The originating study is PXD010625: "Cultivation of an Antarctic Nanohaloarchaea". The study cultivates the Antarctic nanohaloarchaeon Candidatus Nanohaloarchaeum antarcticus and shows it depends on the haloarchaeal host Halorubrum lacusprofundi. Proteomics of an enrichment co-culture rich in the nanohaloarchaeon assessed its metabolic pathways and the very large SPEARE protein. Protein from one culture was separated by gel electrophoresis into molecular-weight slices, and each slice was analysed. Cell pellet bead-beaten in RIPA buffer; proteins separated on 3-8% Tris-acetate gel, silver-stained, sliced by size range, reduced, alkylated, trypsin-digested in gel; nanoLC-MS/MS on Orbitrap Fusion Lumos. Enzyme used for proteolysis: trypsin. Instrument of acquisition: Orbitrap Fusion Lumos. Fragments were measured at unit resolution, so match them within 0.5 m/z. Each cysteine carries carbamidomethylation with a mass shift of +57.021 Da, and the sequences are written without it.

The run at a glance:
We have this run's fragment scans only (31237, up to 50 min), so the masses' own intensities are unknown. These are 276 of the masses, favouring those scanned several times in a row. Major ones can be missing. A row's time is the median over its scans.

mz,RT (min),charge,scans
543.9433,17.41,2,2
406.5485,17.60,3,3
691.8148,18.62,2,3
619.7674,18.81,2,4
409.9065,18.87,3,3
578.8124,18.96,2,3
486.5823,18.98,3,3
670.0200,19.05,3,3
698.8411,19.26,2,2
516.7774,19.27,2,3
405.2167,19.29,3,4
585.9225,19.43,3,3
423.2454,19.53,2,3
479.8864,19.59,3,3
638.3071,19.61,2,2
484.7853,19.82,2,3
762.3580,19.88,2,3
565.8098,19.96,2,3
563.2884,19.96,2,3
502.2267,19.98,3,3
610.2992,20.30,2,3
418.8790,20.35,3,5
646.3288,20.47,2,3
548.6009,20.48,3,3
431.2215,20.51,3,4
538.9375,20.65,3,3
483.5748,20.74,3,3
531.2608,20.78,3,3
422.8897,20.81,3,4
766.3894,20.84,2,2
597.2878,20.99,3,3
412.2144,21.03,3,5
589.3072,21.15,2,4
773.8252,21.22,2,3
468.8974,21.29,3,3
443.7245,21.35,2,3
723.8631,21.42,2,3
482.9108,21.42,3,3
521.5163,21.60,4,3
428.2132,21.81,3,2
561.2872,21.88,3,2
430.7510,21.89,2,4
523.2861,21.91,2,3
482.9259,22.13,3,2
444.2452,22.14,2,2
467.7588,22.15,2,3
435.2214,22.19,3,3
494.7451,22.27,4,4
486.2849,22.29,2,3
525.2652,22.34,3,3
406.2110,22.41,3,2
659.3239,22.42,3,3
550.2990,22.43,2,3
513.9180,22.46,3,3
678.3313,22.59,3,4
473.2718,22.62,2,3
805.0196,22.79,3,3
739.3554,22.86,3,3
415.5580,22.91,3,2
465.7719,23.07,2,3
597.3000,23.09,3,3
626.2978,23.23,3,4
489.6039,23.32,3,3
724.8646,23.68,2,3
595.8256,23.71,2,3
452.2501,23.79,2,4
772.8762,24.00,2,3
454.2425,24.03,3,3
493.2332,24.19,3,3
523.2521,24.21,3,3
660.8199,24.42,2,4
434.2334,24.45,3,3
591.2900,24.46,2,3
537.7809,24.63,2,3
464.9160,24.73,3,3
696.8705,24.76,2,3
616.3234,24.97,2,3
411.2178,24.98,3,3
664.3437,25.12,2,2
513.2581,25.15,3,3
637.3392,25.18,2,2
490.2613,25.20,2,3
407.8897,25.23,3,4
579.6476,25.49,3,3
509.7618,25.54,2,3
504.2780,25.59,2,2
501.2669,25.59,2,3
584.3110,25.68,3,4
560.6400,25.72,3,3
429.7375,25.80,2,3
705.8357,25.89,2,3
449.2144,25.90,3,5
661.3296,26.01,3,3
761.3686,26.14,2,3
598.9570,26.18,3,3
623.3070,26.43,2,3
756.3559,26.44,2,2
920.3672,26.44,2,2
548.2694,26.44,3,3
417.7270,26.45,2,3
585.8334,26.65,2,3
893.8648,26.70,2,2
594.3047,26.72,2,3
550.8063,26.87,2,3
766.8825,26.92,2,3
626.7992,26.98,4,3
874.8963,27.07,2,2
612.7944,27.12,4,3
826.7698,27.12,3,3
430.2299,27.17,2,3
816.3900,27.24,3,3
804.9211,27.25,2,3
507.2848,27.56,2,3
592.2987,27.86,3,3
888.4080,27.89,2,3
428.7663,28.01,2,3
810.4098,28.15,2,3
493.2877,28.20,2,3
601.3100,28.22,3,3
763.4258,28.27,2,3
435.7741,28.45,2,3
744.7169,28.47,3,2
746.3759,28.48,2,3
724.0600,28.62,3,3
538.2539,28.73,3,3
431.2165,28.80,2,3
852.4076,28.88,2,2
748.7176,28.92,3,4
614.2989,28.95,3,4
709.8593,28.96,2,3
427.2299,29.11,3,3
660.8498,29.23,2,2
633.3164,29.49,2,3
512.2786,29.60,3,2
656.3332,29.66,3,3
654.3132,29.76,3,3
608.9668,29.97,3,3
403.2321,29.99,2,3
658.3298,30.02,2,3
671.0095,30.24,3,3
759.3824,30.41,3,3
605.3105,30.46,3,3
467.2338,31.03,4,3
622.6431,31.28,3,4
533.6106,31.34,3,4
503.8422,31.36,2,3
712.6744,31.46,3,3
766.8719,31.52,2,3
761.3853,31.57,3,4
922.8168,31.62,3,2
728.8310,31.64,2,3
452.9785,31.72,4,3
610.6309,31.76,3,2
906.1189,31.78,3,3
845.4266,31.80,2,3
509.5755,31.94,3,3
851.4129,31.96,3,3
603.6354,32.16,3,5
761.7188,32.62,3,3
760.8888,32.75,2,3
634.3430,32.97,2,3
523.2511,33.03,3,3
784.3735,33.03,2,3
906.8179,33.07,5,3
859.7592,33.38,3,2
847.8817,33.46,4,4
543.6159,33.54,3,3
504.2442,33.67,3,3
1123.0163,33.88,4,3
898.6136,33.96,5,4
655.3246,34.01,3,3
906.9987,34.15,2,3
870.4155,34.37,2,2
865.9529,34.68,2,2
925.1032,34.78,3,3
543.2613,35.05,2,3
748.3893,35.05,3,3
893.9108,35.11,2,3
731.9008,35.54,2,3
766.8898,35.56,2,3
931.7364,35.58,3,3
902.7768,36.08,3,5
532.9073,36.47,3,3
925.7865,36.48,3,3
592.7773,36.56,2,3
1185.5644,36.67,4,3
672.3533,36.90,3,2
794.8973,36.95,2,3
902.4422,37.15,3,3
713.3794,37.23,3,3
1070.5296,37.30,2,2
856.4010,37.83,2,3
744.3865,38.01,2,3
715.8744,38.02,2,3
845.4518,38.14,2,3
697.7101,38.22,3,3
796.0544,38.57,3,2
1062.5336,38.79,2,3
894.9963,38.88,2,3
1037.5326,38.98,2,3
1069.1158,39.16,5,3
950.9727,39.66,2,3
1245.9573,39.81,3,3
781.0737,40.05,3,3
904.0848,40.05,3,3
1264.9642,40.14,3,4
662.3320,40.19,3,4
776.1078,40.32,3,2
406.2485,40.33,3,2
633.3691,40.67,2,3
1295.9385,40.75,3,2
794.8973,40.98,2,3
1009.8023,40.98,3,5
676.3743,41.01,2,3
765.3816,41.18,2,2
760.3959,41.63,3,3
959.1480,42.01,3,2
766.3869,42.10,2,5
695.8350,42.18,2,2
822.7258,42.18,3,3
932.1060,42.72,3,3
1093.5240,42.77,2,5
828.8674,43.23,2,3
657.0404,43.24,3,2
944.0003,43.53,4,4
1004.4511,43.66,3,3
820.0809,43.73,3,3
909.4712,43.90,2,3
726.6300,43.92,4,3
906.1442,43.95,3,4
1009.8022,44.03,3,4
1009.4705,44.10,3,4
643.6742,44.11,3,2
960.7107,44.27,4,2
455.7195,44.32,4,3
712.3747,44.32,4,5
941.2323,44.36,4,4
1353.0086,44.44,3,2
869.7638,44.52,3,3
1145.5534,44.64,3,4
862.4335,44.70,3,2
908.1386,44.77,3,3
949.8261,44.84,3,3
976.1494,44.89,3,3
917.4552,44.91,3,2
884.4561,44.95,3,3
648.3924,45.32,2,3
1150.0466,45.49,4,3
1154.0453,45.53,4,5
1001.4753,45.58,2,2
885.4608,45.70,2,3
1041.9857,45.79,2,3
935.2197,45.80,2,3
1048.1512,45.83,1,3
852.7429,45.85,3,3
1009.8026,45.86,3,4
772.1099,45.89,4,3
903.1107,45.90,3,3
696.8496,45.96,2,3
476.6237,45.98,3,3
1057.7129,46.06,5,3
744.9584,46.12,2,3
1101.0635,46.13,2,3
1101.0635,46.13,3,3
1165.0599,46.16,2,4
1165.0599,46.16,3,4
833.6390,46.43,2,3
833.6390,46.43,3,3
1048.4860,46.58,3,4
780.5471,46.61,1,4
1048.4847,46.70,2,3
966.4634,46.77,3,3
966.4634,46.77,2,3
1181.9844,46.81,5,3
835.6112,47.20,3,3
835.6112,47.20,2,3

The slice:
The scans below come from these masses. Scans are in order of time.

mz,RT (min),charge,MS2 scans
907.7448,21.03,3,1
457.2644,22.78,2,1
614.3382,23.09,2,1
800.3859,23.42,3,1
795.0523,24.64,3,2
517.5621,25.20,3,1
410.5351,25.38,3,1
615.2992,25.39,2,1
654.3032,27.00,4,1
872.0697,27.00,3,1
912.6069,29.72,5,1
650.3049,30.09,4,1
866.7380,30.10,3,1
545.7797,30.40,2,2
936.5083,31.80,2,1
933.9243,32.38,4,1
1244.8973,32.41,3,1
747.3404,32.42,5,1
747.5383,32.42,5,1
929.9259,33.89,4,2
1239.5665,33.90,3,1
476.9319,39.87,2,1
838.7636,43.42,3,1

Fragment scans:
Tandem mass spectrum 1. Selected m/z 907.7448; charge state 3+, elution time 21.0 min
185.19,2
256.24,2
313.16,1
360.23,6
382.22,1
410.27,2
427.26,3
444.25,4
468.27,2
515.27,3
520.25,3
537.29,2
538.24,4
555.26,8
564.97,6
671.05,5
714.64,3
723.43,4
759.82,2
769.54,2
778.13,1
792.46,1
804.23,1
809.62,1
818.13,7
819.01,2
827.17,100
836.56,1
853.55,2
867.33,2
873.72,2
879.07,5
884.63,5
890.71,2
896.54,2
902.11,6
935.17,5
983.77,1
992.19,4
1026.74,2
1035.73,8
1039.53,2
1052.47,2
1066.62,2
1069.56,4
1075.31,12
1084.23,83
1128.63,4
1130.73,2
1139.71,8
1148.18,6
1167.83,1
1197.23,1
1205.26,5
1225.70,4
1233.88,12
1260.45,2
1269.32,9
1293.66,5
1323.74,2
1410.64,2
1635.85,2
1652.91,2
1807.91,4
Rank 1: SPAGNQPSNTDPQSPDANRQSPDANR
Est. probability: 0.99
Other contenders: none found
Fragment assignments: 360.23 [y3+], 1128.63 [y10+], 564.97 [y10++], 671.05 [y12++], 714.64 [y13++], 1652.91 [y15+], 827.17 [y15++], 884.63 [y16++], 935.17 [y17++], 992.19 [y18++], 1035.73 [y19++], 1084.23 [y20++], 1148.18 [y21++], 1205.26 [y22++], 1233.88 [y23++], 1269.32 [y24++], 879.07 [y25+++], 427.26 [b5+], 1069.56 [b11+], 1039.53 [y9-H2O+], 1225.70 [y11-H2O+], 818.13 [y15-H2O++], 410.27 [b5-NH3+], 537.29 [b6-H2O+], 538.24 [b6-NH3+], 1052.47 [b11-NH3+], 1066.62 [b21-H2O++], 1075.31 [y20-H2O++ or b21++], 902.11 [p-H2O+++]

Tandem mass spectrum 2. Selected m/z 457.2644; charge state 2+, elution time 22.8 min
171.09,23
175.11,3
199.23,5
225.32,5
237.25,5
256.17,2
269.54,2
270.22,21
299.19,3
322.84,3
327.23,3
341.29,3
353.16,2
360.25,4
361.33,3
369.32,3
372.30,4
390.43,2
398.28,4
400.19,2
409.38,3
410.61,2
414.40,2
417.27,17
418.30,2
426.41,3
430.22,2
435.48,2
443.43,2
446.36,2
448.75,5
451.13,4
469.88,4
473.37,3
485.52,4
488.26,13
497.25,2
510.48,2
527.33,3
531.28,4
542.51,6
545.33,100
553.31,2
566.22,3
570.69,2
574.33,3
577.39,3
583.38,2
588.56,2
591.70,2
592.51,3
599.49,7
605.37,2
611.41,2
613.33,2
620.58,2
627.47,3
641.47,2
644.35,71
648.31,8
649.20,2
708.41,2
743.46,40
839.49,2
Rank 1: AVVVGAGGAGR
Est. probability: 0.99
Other contenders: none found
Fragment assignments: 175.11 [y1+], 360.25 [y4+], 417.27 [y5+], 488.26 [y6+], 545.33 [y7+], 644.35 [y8+], 743.46 [y9+], 171.09 [b2+], 270.22 [b3+], 369.32 [b4+], 426.41 [b5+], 497.25 [b6+], 611.41 [b8+], 400.19 [y5-NH3+], 341.29 [a4+], 418.30 [y5+ 13C]

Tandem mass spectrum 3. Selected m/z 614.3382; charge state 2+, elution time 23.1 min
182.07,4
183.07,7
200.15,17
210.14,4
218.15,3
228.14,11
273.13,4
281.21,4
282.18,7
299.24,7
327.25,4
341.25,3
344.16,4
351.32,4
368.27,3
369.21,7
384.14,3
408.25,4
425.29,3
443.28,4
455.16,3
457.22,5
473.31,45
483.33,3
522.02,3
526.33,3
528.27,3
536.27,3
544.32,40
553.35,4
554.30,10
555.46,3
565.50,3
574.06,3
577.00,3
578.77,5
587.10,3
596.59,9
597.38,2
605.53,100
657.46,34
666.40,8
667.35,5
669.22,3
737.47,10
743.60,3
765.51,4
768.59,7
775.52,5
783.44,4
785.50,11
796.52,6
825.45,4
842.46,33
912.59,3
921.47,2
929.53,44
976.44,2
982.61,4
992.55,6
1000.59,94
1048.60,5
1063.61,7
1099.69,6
Rank 1: QVASGQIAPSAAK
Est. probability: 0.99
Other contenders: none found
Fragment assignments: 218.15 [y2+], 473.31 [y5+], 544.32 [y6+], 657.46 [y7+], 785.50 [y8+], 842.46 [y9+], 929.53 [y10+], 1000.59 [y11+], 1099.69 [y12+], 228.14 [b2+], 299.24 [b3+], 443.28 [b5+], 526.33 [y6-H2O+], 825.45 [y9-NH3+], 912.59 [y10-NH3+], 210.14 [b2-H2O+], 281.21 [b3-H2O+], 282.18 [b3-NH3+], 368.27 [b4-H2O+], 369.21 [b4-NH3+], 425.29 [b5-H2O+], 553.35 [b6-H2O+], 554.30 [b6-NH3+], 666.40 [b7-H2O+], 737.47 [b8-H2O+], 921.47 [b10-H2O+], 992.55 [b11-H2O+], 1063.61 [b12-H2O+], 200.15 [a2+ or y2-H2O+], 605.53 [p-H2O++], 555.46 [b6-NH3+ 13C]

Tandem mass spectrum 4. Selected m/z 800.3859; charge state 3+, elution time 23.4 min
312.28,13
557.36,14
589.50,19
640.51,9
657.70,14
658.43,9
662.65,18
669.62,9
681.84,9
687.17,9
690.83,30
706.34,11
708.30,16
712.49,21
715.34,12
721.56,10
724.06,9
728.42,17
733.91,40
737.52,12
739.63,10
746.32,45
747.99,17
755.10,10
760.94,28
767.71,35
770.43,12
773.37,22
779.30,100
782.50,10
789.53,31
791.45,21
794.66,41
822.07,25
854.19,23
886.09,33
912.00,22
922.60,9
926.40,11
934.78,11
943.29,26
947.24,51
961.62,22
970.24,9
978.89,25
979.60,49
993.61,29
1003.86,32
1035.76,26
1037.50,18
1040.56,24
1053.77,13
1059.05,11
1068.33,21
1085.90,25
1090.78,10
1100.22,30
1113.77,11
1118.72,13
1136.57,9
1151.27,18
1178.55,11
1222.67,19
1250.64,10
Rank 1: VTELADKAQEHHNQM[Oxidation]IEAYR
Est. probability: 0.99
Other contenders: none found
Fragment assignments: 926.40 [y7+], 1040.56 [y8+], 589.50 [y9++], 657.70 [y10++], 822.07 [y13++], 886.09 [y14++], 943.29 [y15++], 978.89 [y16++], 1035.76 [y17++], 690.83 [y17+++], 1100.22 [y18++], 733.91 [y18+++], 767.71 [y19+++], 1222.67 [b11+], 737.52 [b13++], 922.60 [b16-H2O++], 794.66 [p-H2O+++]

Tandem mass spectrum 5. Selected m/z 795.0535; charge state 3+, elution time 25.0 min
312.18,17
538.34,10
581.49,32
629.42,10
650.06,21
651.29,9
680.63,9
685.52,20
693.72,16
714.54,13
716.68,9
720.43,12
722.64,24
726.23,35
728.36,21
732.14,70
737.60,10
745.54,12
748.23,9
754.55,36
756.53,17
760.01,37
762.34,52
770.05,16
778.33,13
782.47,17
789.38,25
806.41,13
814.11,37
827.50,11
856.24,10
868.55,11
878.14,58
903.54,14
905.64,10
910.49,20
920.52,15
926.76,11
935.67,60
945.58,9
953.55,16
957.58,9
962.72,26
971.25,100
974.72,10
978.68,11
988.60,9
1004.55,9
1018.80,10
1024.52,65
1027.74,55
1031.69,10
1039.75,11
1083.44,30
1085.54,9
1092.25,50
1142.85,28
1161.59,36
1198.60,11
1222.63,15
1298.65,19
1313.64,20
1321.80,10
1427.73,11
Compared with scan 4, the neutral mass is about 16.00 Da lighter. Shared peaks include that scan's b11+ and b13++. Moved by the same mass, divided by the ion's charge: that scan's y7+ to 910.49, y8+ to 1024.52, y9++ to 581.49, y10++ to 650.06, y13++ to 814.11.
Rank 1: VTELADKAQEHHNQMIEAYR
Est. probability: 0.99
Other contenders: none found
Fragment assignments: 538.34 [y4+], 782.47 [y6+], 910.49 [y7+], 1024.52 [y8+], 1161.59 [y9+], 581.49 [y9++], 1298.65 [y10+], 650.06 [y10++], 1427.73 [y11+], 714.54 [y11++], 778.33 [y12++], 814.11 [y13++], 878.14 [y14++], 935.67 [y15++], 971.25 [y16++], 1027.74 [y17++], 685.52 [y17+++], 1092.25 [y18++], 1142.85 [y19++], 762.34 [y19+++], 629.42 [b6+], 1085.54 [b10+], 1222.63 [b11+], 680.63 [b12++], 737.60 [b13++], 312.18 [b3-H2O+], 728.36 [b13-H2O++ or y18+++], 789.38 [p-H2O+++]

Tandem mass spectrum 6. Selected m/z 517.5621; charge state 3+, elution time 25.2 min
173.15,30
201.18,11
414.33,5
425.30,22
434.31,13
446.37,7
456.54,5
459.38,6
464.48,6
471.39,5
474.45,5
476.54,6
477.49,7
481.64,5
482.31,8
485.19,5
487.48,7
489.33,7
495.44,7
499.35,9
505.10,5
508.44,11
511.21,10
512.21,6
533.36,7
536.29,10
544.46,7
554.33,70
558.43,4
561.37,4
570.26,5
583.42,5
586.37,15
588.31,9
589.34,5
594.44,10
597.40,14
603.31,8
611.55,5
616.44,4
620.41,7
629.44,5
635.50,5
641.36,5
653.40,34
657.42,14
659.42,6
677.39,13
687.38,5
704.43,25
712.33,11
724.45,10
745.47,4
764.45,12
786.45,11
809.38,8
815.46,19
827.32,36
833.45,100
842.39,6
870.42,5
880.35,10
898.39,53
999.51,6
Rank 1: SHGSLDDDAVESYR
Est. probability: 0.99
Other contenders: none found
Fragment assignments: 425.30 [y3+], 554.33 [y4+], 653.40 [y5+], 724.45 [y6+], 482.31 [b5+], 597.40 [b6+], 712.33 [b7+], 827.32 [b8+], 414.33 [b8++], 898.39 [b9+], 499.35 [b10++], 536.29 [y4-H2O+], 809.38 [b8-H2O+]

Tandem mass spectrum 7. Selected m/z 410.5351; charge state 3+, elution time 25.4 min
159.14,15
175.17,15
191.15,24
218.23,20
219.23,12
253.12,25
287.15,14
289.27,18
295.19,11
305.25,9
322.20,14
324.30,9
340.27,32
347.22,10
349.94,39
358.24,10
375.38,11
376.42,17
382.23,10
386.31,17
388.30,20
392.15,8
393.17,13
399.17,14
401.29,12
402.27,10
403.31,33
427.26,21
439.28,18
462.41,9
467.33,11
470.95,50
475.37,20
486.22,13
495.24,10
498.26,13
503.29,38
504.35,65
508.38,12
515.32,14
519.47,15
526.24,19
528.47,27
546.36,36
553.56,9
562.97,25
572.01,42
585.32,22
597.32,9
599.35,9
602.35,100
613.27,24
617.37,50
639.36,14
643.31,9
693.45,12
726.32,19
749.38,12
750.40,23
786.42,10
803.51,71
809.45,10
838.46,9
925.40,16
Rank 1: SSDHWLTNAAK
Est. probability: 0.95
Other contenders: none found
Fragment assignments: 218.23 [y2+], 289.27 [y3+], 403.31 [y4+], 504.35 [y5+], 617.37 [y6+], 803.51 [y7+], 470.95 [y8++], 528.47 [y9++], 572.01 [y10++], 175.17 [b2+], 427.26 [b4+], 613.27 [b5+], 726.32 [b6+], 386.31 [y4-NH3+], 809.45 [b7-H2O+], 159.14 [imm(W)]

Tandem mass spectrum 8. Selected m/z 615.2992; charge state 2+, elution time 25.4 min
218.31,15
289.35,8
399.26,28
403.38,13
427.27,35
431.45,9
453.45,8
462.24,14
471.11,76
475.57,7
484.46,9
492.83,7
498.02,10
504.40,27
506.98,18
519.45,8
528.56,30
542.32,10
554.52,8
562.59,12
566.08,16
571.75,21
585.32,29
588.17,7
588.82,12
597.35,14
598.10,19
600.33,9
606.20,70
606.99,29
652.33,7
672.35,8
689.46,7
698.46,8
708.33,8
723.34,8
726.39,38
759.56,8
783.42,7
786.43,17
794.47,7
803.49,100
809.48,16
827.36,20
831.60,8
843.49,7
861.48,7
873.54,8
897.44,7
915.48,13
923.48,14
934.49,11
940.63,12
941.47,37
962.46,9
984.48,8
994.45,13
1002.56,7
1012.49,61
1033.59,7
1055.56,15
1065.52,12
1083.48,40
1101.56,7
Same neutral mass as scan 7, in a different charge state and at about the same time. Shared peaks include that scan's b6+, y2+, y3+, y4+, y5+, y7+, y9++ and y10++.
Rank 1: SSDHWLTNAAK
Est. probability: 0.95
Other contenders: none found
Fragment assignments: 218.31 [y2+], 289.35 [y3+], 403.38 [y4+], 504.40 [y5+], 803.49 [y7+], 940.63 [y8+], 1055.56 [y9+], 528.56 [y9++], 571.75 [y10++], 427.27 [b4+], 726.39 [b6+], 827.36 [b7+], 941.47 [b8+], 1012.49 [b9+], 506.98 [b9++], 1083.48 [b10+], 542.32 [b10++], 786.43 [y7-NH3+], 708.33 [b6-H2O+], 809.48 [b7-H2O+], 994.45 [b9-H2O+], 1065.52 [b10-H2O+], 399.26 [a4+], 585.32 [a5+], 984.48 [a9+], 471.11 [y8++ or b8++], 923.48 [b8-H2O+ or y8-NH3+], 606.20 [p-H2O++]

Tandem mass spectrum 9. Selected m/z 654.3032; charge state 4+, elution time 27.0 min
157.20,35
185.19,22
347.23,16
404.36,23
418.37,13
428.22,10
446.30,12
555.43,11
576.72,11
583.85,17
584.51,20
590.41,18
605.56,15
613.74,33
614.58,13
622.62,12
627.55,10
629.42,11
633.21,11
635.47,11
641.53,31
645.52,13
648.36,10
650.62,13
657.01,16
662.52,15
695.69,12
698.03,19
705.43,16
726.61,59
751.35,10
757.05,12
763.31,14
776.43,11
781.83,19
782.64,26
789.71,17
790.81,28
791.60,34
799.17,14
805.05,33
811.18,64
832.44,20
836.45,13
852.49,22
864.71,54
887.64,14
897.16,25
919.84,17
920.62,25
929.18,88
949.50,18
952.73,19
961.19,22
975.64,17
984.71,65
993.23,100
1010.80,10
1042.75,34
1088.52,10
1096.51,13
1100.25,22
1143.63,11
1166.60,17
Rank 1: ALSGSDVQEM[Oxidation]EGLDGKEFDADTRK
Est. probability: 0.99
Other contenders: none found
Fragment assignments: 404.36 [y3+], 590.41 [y5+], 705.43 [y6+], 852.49 [y7+], 555.43 [y9++], 1166.60 [y10+], 583.85 [y10++], 641.53 [y11++], 698.03 [y12++], 726.61 [y13++], 790.81 [y14++], 864.71 [y15++], 929.18 [y16++], 993.23 [y17++], 662.52 [y17+++], 1042.75 [y18++], 695.69 [y18+++], 1100.25 [y19++], 1143.63 [y20++], 811.18 [y22+++], 185.19 [b2+], 887.64 [b9+], 157.20 [a2+]

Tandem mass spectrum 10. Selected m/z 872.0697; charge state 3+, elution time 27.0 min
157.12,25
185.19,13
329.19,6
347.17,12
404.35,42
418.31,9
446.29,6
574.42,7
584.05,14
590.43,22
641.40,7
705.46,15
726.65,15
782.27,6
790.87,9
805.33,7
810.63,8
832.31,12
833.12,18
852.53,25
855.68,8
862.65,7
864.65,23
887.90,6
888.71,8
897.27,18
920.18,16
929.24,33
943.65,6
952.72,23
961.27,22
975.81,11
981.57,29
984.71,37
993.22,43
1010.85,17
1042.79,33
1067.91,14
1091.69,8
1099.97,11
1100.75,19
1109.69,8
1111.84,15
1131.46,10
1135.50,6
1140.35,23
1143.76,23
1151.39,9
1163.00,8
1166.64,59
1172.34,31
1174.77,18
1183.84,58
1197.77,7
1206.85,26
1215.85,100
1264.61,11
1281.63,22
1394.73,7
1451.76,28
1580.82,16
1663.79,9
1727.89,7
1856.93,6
Same neutral mass as scan 9, at another charge and at about the same time. The peaks in common include that scan's y13++, y14++, y15++, y16++, y17++, y18++, y19++ and y20++.
Rank 1: ALSGSDVQEM[Oxidation]EGLDGKEFDADTRK
Est. probability: 0.99
Other contenders: none found
Fragment assignments: 404.35 [y3+], 590.43 [y5+], 705.46 [y6+], 852.53 [y7+], 981.57 [y8+], 1109.69 [y9+], 1166.64 [y10+], 584.05 [y10++], 1281.63 [y11+], 641.40 [y11++], 1394.73 [y12+], 1451.76 [y13+], 726.65 [y13++], 1580.82 [y14+], 790.87 [y14++], 1727.89 [y15+], 864.65 [y15++], 1856.93 [y16+], 929.24 [y16++], 993.22 [y17++], 1042.79 [y18++], 1099.97 [y19++], 1143.76 [y20++], 1172.34 [y21++], 1215.85 [y22++], 185.19 [b2+], 329.19 [b4+], 1264.61 [y11-NH3+], 855.68 [y15-H2O++], 920.18 [y16-H2O++], 1163.00 [y21-H2O++], 1206.85 [y22-H2O++], 157.12 [a2+]

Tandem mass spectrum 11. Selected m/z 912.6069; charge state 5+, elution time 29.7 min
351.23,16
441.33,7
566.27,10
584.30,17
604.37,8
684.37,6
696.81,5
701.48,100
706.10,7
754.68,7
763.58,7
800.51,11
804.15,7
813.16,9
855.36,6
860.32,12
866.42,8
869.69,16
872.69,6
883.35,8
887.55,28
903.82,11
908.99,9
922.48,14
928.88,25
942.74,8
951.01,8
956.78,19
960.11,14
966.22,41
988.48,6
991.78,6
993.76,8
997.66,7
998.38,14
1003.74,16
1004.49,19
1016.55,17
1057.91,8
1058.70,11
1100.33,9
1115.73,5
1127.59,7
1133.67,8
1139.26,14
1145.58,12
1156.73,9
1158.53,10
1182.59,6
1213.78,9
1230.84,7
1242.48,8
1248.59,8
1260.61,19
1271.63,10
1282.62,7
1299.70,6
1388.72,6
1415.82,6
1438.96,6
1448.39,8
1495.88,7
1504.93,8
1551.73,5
Rank 1: ESDHDPSDKEAAKDVIFDDDTEHQGIIYQDEESVPYHER
Est. probability: 0.99
Other contenders: none found
Fragment assignments: 441.33 [y3+], 604.37 [y4+], 701.48 [y5+], 351.23 [y5++], 800.51 [y6+], 887.55 [y7+], 1016.55 [y8+], 1145.58 [y9+], 1260.61 [y10+], 1388.72 [y11+], 1551.73 [y12+], 584.30 [b5+], 883.35 [b8+], 1282.62 [b12+], 763.58 [b14++], 813.16 [b15++], 869.69 [b16++], 1230.84 [b22++], 966.22 [b26+++], 1504.93 [b27++], 1003.74 [b27+++], 1139.26 [b30+++], 684.37 [y5-NH3+], 1127.59 [y9-H2O+], 1156.73 [y19-H2O++], 1271.63 [y21-H2O++], 566.27 [b5-H2O+], 1495.88 [b27-H2O++], 855.36 [a8+]

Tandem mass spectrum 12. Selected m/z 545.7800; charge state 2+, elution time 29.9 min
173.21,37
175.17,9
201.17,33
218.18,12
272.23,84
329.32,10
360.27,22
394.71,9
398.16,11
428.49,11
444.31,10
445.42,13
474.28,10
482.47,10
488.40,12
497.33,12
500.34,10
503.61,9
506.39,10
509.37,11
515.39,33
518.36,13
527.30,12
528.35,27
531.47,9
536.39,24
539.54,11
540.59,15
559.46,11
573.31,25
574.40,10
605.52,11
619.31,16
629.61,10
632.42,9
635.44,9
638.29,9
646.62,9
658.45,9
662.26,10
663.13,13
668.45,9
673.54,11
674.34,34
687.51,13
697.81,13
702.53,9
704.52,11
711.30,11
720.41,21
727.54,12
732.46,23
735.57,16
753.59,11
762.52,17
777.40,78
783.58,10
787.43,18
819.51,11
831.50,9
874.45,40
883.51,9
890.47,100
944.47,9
Rank 1: TVLGFEGDPR
Est. probability: 0.99
Other contenders: none found
Fragment assignments: 175.17 [y1+], 272.23 [y2+], 444.31 [y4+], 573.31 [y5+], 720.41 [y6+], 777.40 [y7+], 890.47 [y8+], 201.17 [b2+], 518.36 [b5+], 819.51 [b8+], 500.34 [b5-H2O+], 173.21 [a2+], 574.40 [y5+ 13C]

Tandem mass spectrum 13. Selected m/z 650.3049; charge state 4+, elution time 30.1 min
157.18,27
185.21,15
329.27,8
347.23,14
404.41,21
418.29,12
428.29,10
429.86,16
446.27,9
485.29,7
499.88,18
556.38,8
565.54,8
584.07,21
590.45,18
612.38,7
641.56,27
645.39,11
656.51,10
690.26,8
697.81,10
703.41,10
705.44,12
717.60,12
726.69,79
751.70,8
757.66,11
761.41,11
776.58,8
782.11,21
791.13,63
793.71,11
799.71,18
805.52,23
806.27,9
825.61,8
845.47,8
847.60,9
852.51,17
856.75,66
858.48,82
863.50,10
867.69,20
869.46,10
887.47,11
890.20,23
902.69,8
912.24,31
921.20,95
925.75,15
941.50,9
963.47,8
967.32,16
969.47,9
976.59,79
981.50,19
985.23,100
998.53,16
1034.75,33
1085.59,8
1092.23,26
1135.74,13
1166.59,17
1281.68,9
Against scan 9, this peptide measures about 15.99 Da lighter. Shared peaks include that scan's y6+, y7+, y10+, y10++, y11++, y12++, y13++ and y14++. Shifted by that mass, divided by the ion's charge: that scan's y15++ to 856.75, y16++ to 921.20, y17++ to 985.23, y18++ to 1034.75, y18+++ to 690.26.
Rank 1: ALSGSDVQEMEGLDGKEFDADTRK
Est. probability: 0.99
Other contenders: none found
Fragment assignments: 404.41 [y3+], 590.45 [y5+], 705.44 [y6+], 852.51 [y7+], 981.50 [y8+], 1166.59 [y10+], 584.07 [y10++], 1281.68 [y11+], 641.56 [y11++], 697.81 [y12++], 726.69 [y13++], 791.13 [y14++], 856.75 [y15++], 921.20 [y16++], 985.23 [y17++], 1034.75 [y18++], 690.26 [y18+++], 1092.23 [y19++], 1135.74 [y20++], 757.66 [y20+++], 776.58 [y21+++], 185.21 [b2+], 329.27 [b4+], 887.47 [b9+], 963.47 [y8-H2O+], 782.11 [y14-H2O++], 847.60 [y15-H2O++], 912.24 [y16-H2O++], 612.38 [b7-H2O+], 869.46 [b9-H2O+], 157.18 [a2+]

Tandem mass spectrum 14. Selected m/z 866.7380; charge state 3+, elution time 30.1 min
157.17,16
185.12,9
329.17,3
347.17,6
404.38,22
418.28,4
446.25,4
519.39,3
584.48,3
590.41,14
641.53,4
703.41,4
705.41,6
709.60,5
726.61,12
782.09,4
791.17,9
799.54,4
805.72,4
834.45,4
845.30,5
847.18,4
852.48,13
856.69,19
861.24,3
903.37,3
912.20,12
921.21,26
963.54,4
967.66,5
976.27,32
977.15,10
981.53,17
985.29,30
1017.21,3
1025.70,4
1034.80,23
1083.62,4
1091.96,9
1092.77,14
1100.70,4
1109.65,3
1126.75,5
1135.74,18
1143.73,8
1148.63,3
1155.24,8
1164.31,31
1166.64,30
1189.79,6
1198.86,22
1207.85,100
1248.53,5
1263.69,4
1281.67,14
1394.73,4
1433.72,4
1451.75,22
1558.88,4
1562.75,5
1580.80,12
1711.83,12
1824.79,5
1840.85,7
Same neutral mass as scan 13, in a different charge state and at about the same time. Recurring here: that scan's y13++, y14++, y15++, y16++, y17++, y18++, y19++ and y20++.
Rank 1: ALSGSDVQEMEGLDGKEFDADTRK
Est. probability: 0.99
Other contenders: none found
Fragment assignments: 404.38 [y3+], 519.39 [y4+], 590.41 [y5+], 705.41 [y6+], 852.48 [y7+], 981.53 [y8+], 1109.65 [y9+], 1166.64 [y10+], 1281.67 [y11+], 641.53 [y11++], 1394.73 [y12+], 1451.75 [y13+], 726.61 [y13++], 1580.80 [y14+], 791.17 [y14++], 1711.83 [y15+], 856.69 [y15++], 1840.85 [y16+], 921.21 [y16++], 985.29 [y17++], 1034.80 [y18++], 1091.96 [y19++], 1135.74 [y20++], 1164.31 [y21++], 1207.85 [y22++], 805.72 [y22+++], 185.12 [b2+], 329.17 [b4+], 834.45 [y7-H2O+], 963.54 [y8-H2O+], 1263.69 [y11-H2O+], 1433.72 [y13-H2O+], 1562.75 [y14-H2O+], 782.09 [y14-H2O++], 912.20 [y16-H2O++], 976.27 [y17-H2O++], 1025.70 [y18-H2O++], 1126.75 [y20-H2O++], 1155.24 [y21-H2O++], 1198.86 [y22-H2O++], 157.17 [a2+]

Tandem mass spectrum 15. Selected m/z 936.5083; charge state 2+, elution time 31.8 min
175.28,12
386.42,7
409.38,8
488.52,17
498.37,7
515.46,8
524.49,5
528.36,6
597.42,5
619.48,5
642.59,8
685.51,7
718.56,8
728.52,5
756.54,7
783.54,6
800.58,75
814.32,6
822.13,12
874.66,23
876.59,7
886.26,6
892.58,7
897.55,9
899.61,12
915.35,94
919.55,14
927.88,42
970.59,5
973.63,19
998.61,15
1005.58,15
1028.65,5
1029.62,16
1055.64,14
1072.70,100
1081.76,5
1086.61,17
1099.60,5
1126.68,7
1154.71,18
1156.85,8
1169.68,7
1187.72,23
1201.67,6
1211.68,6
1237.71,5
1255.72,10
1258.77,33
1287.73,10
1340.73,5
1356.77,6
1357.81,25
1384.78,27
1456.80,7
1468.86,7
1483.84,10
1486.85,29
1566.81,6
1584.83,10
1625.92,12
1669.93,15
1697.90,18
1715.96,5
Rank 1: TQREVADVVGVTEVTIR
Est. probability: 0.99
Other contenders: none found
Fragment assignments: 175.28 [y1+], 488.52 [y4+], 718.56 [y6+], 874.66 [y8+], 973.63 [y9+], 1072.70 [y10+], 1187.72 [y11+], 1258.77 [y12+], 1357.81 [y13+], 1486.85 [y14+], 822.13 [y15++], 886.26 [y16++], 386.42 [b3+], 515.46 [b4+], 685.51 [b6+], 800.58 [b7+], 899.61 [b8+], 998.61 [b9+], 1055.64 [b10+], 1154.71 [b11+], 1255.72 [b12+], 1384.78 [b13+], 1483.84 [b14+], 1584.83 [b15+], 1697.90 [b16+], 1169.68 [y11-H2O+], 1340.73 [y13-NH3+], 1468.86 [y14-H2O+], 1625.92 [y15-NH3+], 498.37 [b4-NH3+], 597.42 [b5-NH3+], 783.54 [b7-NH3+], 1237.71 [b12-H2O+], 1566.81 [b15-H2O+], 970.59 [a9+], 1126.68 [a11+], 1356.77 [a13+], 927.88 [p-H2O++]

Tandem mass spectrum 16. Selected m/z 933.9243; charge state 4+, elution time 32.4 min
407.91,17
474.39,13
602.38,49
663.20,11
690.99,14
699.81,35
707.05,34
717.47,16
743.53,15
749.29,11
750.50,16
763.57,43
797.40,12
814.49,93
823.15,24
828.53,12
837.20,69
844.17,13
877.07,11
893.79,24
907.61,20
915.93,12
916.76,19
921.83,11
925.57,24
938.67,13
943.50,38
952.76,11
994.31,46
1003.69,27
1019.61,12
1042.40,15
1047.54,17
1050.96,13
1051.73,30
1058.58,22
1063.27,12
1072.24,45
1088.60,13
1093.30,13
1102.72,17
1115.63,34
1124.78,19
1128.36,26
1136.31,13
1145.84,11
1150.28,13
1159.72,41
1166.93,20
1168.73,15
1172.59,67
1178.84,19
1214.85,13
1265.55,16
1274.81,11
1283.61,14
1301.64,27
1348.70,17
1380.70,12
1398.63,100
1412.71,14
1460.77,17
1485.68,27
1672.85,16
Rank 1: NVTHNSSGHILHDLFWQNM[Oxidation]SPEGGDEPDGALADR
Est. probability: 0.99
Other contenders: none found
Fragment assignments: 474.39 [y4+], 602.38 [y6+], 717.47 [y7+], 814.49 [y8+], 407.91 [y8++], 943.50 [y9+], 1058.58 [y10+], 1115.63 [y11+], 1172.59 [y12+], 1301.64 [y13+], 1398.63 [y14+], 699.81 [y14++], 1485.68 [y15+], 743.53 [y15++], 797.40 [b8+], 1047.54 [b10+], 1412.71 [b13+], 707.05 [b13++], 763.57 [b14++], 1672.85 [b15+], 837.20 [b15++], 994.31 [b17++], 663.20 [b17+++], 1124.78 [b19++], 1283.61 [y13-H2O+], 1380.70 [y14-H2O+], 1019.61 [a10+]

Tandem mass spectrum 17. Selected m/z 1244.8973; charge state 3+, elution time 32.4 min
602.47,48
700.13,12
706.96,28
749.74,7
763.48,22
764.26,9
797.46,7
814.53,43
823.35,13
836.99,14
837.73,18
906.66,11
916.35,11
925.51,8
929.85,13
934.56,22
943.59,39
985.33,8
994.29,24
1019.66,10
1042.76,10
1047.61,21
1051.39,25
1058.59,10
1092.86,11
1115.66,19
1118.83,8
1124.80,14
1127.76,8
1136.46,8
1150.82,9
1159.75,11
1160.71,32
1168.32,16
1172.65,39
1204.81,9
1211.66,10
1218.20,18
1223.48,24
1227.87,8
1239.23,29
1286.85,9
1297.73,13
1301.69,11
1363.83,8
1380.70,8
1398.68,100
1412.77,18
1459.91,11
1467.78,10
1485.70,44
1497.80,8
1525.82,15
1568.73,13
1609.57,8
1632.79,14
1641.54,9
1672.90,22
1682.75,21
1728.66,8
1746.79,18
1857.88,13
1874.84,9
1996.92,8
The same neutral mass as scan 16, at another charge and at about the same time. The peaks in common include scan 16's y9+, y10+, y11+, y12+, y13+, y14+, y14++ and y15+.
Rank 1: NVTHNSSGHILHDLFWQNM[Oxidation]SPEGGDEPDGALADR
Est. probability: 0.99
Other contenders: none found
Fragment assignments: 602.47 [y6+], 814.53 [y8+], 943.59 [y9+], 1058.59 [y10+], 1115.66 [y11+], 1172.65 [y12+], 1301.69 [y13+], 1398.68 [y14+], 700.13 [y14++], 1485.70 [y15+], 1632.79 [y16+], 1746.79 [y17+], 1874.84 [y18+], 1641.54 [y30++], 934.56 [b9+], 1047.61 [b10+], 1160.71 [b11+], 1297.73 [b12+], 1412.77 [b13+], 706.96 [b13++], 1525.82 [b14+], 763.48 [b14++], 1672.90 [b15+], 836.99 [b15++], 994.29 [b17++], 1051.39 [b18++], 1124.80 [b19++], 1168.32 [b20++], 925.51 [y9-H2O+], 1380.70 [y14-H2O+], 1467.78 [y15-H2O+], 1857.88 [y18-NH3+], 985.33 [b17-H2O++], 1019.66 [a10+], 1239.23 [p-H2O+++]

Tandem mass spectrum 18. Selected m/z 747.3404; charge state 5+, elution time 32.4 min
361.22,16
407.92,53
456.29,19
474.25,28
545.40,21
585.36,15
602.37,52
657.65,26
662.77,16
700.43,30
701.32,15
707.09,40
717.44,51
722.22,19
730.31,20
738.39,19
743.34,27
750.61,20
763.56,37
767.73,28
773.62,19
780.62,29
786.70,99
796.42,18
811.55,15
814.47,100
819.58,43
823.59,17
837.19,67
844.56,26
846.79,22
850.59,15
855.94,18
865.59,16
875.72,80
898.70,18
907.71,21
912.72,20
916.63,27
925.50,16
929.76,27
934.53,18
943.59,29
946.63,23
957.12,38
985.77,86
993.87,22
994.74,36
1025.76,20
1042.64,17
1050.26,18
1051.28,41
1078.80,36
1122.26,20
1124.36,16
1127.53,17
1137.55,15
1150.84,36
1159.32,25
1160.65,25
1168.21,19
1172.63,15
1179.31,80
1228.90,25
Same neutral mass as scan 16, at another charge and at about the same time. Shared peaks include scan 16's y4+, y6+, y7+, y8+, y8++, y9+, y12+ and y15++.
Rank 1: NVTHNSSGHILHDLFWQNM[Oxidation]SPEGGDEPDGALADR
Est. probability: 0.99
Other contenders: none found
Fragment assignments: 361.22 [y3+], 474.25 [y4+], 545.40 [y5+], 602.37 [y6+], 717.44 [y7+], 814.47 [y8+], 407.92 [y8++], 943.59 [y9+], 1172.63 [y12+], 743.34 [y15++], 934.53 [b9+], 1160.65 [b11+], 707.09 [b13++], 763.56 [b14++], 837.19 [b15++], 1051.28 [b18++], 1168.21 [b20++], 456.29 [y4-H2O+], 585.36 [y6-NH3+], 796.42 [y8-H2O+], 925.50 [y9-H2O+], 1159.32 [b20-H2O++]

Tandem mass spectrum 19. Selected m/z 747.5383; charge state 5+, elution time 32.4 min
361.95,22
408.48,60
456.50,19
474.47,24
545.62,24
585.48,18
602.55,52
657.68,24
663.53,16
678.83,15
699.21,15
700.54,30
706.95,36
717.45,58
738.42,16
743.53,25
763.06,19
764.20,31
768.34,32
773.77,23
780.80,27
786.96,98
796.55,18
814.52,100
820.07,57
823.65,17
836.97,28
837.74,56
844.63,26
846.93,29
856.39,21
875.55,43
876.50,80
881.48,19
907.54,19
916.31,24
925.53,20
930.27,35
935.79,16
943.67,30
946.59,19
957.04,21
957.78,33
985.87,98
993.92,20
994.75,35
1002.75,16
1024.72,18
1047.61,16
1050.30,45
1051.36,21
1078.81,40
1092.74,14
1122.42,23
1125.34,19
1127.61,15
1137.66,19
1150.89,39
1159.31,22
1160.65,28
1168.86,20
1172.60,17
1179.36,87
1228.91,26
Relative to scan 17, this peptide measures about 0.99 Da heavier. Shared peaks include that scan's b10+, b11+, b13++, b15++, y6+, y8+, y9+ and y12+.
Rank 1: NVTHNSSGHILHDLFWQN[Deamidated]M[Oxidation]SPEGGDEPDGALADR
Est. probability: 0.60
Other contenders: NVTHNSSGHILHDLFWQ[Deamidated]NM[Oxidation]SPEGGDEPDGALADR (prob. 0.10); NVTHNSSGHILHDLFWQNM[Oxidation]SPEGGDEPDGALADR selected as M+1 (prob. 0.10); NVTHN[Deamidated]SSGHILHDLFWQNM[Oxidation]SPEGGDEPDGALADR (prob. 0.05); another sequence or form (prob. 0.15)
Fragment assignments, taking the likeliest candidate: 474.47 [y4+], 602.55 [y6+], 717.45 [y7+], 814.52 [y8+], 943.67 [y9+], 1172.60 [y12+], 743.53 [y15++], 1047.61 [b10+], 1160.65 [b11+], 706.95 [b13++], 836.97 [b15++], 930.27 [b16++], 1168.86 [b20++], 925.53 [y9-H2O+], 1125.34 [b19++ or b31+++]

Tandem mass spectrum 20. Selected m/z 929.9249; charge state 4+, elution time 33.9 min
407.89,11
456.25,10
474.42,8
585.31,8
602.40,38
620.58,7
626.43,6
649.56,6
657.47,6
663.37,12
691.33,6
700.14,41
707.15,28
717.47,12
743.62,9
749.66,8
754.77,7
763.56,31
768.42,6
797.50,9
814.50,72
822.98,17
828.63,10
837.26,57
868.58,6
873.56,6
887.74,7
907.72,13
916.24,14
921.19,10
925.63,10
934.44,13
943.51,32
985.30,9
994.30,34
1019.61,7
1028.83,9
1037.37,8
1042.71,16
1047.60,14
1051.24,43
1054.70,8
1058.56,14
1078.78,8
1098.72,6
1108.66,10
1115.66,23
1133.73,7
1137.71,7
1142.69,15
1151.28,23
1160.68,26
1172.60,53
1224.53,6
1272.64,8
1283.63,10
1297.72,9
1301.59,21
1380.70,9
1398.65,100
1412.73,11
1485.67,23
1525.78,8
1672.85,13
Compared with scan 18, this peptide measures about 16.00 Da lighter. Shared peaks include scan 18's y4+, y6+, y7+, y8+, y8++, y9+, y12+ and y15++.
Rank 1: NVTHNSSGHILHDLFWQNMSPEGGDEPDGALADR
Est. probability: 0.99
Other contenders: none found
Fragment assignments: 474.42 [y4+], 602.40 [y6+], 717.47 [y7+], 814.50 [y8+], 407.89 [y8++], 943.51 [y9+], 1058.56 [y10+], 1115.66 [y11+], 1172.60 [y12+], 1301.59 [y13+], 1398.65 [y14+], 700.14 [y14++], 1485.67 [y15+], 743.62 [y15++], 797.50 [b8+], 934.44 [b9+], 1047.60 [b10+], 1160.68 [b11+], 1297.72 [b12+], 649.56 [b12++], 1412.73 [b13+], 707.15 [b13++], 1525.78 [b14+], 763.56 [b14++], 1672.85 [b15+], 837.26 [b15++], 994.30 [b17++], 663.37 [b17+++], 1051.24 [b18++], 456.25 [y4-H2O+], 585.31 [y6-NH3+], 1283.63 [y13-H2O+], 1380.70 [y14-H2O+], 1142.69 [b11-H2O+], 1151.28 [b20-H2O++], 1019.61 [a10+], 921.19 [y18-H2O++ or b16-H2O++]

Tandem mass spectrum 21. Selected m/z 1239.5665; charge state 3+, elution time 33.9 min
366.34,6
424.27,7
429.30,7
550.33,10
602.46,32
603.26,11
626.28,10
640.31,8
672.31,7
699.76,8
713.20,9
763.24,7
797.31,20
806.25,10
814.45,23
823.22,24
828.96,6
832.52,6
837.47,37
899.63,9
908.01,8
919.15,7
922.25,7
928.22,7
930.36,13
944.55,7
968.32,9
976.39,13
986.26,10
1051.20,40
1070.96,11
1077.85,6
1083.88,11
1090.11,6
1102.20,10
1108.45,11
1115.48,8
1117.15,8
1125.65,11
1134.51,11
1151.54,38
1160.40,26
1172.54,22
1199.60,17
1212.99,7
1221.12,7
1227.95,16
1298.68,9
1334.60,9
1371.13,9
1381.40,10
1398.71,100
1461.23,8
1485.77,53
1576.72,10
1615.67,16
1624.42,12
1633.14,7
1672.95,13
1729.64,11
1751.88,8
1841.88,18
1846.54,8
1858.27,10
The same neutral mass as scan 20, in a different charge state and at about the same time. The peaks in common include scan 20's b15+, b18++, y6+, y8+, y11+, y12+, y14+ and y15+.
Rank 1: NVTHNSSGHILHDLFWQNMSPEGGDEPDGALADR
Est. probability: 0.90
Other contenders: none found
Fragment assignments: 602.46 [y6+], 814.45 [y8+], 1115.48 [y11+], 1172.54 [y12+], 1398.71 [y14+], 1485.77 [y15+], 1633.14 [y30++], 797.31 [b8+], 1672.95 [b15+], 1051.20 [b18++], 806.25 [b21+++], 1624.42 [y30-H2O++], 1199.60 [b21-H2O++], 424.27 [a4+], 930.36 [y18++ or b16++], 1160.40 [b20++ or b11+], 1841.88 [b16-NH3+ or y18-NH3+]

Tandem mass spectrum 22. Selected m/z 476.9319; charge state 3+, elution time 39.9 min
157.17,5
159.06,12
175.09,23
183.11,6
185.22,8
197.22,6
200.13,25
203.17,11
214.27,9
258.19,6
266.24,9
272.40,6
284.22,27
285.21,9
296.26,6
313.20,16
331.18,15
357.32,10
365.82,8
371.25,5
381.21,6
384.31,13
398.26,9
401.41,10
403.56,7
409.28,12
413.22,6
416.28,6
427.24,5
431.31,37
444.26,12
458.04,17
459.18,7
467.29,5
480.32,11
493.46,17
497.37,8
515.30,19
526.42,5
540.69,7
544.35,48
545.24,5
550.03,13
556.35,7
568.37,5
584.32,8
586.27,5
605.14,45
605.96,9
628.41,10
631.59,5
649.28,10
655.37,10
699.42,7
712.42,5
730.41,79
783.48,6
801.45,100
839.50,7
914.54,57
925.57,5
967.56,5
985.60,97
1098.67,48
Rank 1: MAQIALAWLFHK
Est. probability: 0.99
Other contenders: none found
Fragment assignments: 284.22 [y2+], 431.31 [y3+], 544.35 [y4+], 730.41 [y5+], 365.82 [y5++], 801.45 [y6+], 401.41 [y6++], 914.54 [y7+], 458.04 [y7++], 985.60 [y8+], 493.46 [y8++], 1098.67 [y9+], 550.03 [y9++], 649.28 [y11++], 203.17 [b2+], 331.18 [b3+], 444.26 [b4+], 515.30 [b5+], 628.41 [b6+], 699.42 [b7+], 266.24 [y2-H2O+], 413.22 [y3-H2O+], 526.42 [y4-H2O+], 712.42 [y5-H2O+], 313.20 [b3-H2O+], 427.24 [b4-NH3+], 497.37 [b5-H2O+], 175.09 [a2+], 416.28 [a4+], 159.06 [imm(W)], 545.24 [y4+ 13C]

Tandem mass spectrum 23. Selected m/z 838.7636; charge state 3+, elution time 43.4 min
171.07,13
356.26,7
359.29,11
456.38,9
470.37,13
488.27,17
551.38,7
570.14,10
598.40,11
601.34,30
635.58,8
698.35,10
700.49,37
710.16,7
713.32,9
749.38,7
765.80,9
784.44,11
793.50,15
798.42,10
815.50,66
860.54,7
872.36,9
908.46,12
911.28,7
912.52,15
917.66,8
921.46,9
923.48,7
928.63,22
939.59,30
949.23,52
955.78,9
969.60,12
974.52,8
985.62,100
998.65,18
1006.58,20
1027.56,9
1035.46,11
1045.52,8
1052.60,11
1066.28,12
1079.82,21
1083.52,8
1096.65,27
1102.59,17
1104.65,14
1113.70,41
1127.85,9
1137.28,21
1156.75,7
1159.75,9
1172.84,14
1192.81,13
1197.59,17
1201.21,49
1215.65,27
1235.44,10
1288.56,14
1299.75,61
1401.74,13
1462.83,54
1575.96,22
Rank 1: IGANFDPSHLYWQGIDVIEAIR
Est. probability: 0.99
Other contenders: none found
Fragment assignments: 359.29 [y3+], 488.27 [y4+], 700.49 [y6+], 815.50 [y7+], 928.63 [y8+], 985.62 [y9+], 1113.70 [y10+], 1299.75 [y11+], 1462.83 [y12+], 1575.96 [y13+], 949.23 [y16++], 1006.58 [y17++], 1137.28 [y19++], 1172.84 [y20++], 1201.21 [y21++], 171.07 [b2+], 356.26 [b4+], 939.59 [b9+], 1052.60 [b10+], 1215.65 [b11+], 1401.74 [b12+], 765.80 [b13++], 798.42 [y7-NH3+], 1096.65 [y10-NH3+], 698.35 [b7-NH3+], 784.44 [b8-H2O+], 921.46 [b9-H2O+], 1035.46 [b10-NH3+], 1197.59 [b11-H2O+], 470.37 [y4-H2O+ or b9++], 601.34 [y5+ or b6-NH3+]

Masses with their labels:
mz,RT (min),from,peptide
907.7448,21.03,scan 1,SPAGNQPSNTDPQSPDANRQSPDANR
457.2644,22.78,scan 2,AVVVGAGGAGR
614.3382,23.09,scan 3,QVASGQIAPSAAK
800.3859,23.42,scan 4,VTELADKAQEHHNQM[Oxidation]IEAYR
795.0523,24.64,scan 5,VTELADKAQEHHNQMIEAYR
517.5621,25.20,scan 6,SHGSLDDDAVESYR
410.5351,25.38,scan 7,SSDHWLTNAAK
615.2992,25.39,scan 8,SSDHWLTNAAK
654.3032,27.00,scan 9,ALSGSDVQEM[Oxidation]EGLDGKEFDADTRK
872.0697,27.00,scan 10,ALSGSDVQEM[Oxidation]EGLDGKEFDADTRK
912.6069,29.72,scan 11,ESDHDPSDKEAAKDVIFDDDTEHQGIIYQDEESVPYHER
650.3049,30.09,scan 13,ALSGSDVQEMEGLDGKEFDADTRK
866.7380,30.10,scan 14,ALSGSDVQEMEGLDGKEFDADTRK
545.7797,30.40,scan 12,TVLGFEGDPR
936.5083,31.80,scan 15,TQREVADVVGVTEVTIR
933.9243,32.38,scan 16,NVTHNSSGHILHDLFWQNM[Oxidation]SPEGGDEPDGALADR
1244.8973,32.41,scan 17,NVTHNSSGHILHDLFWQNM[Oxidation]SPEGGDEPDGALADR
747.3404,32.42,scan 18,NVTHNSSGHILHDLFWQNM[Oxidation]SPEGGDEPDGALADR
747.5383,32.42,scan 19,NVTHNSSGHILHDLFWQN[Deamidated]M[Oxidation]SPEGGDEPDGALADR (uncertain)
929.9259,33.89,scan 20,NVTHNSSGHILHDLFWQNMSPEGGDEPDGALADR
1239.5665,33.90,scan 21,NVTHNSSGHILHDLFWQNMSPEGGDEPDGALADR
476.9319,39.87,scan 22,MAQIALAWLFHK
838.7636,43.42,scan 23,IGANFDPSHLYWQGIDVIEAIR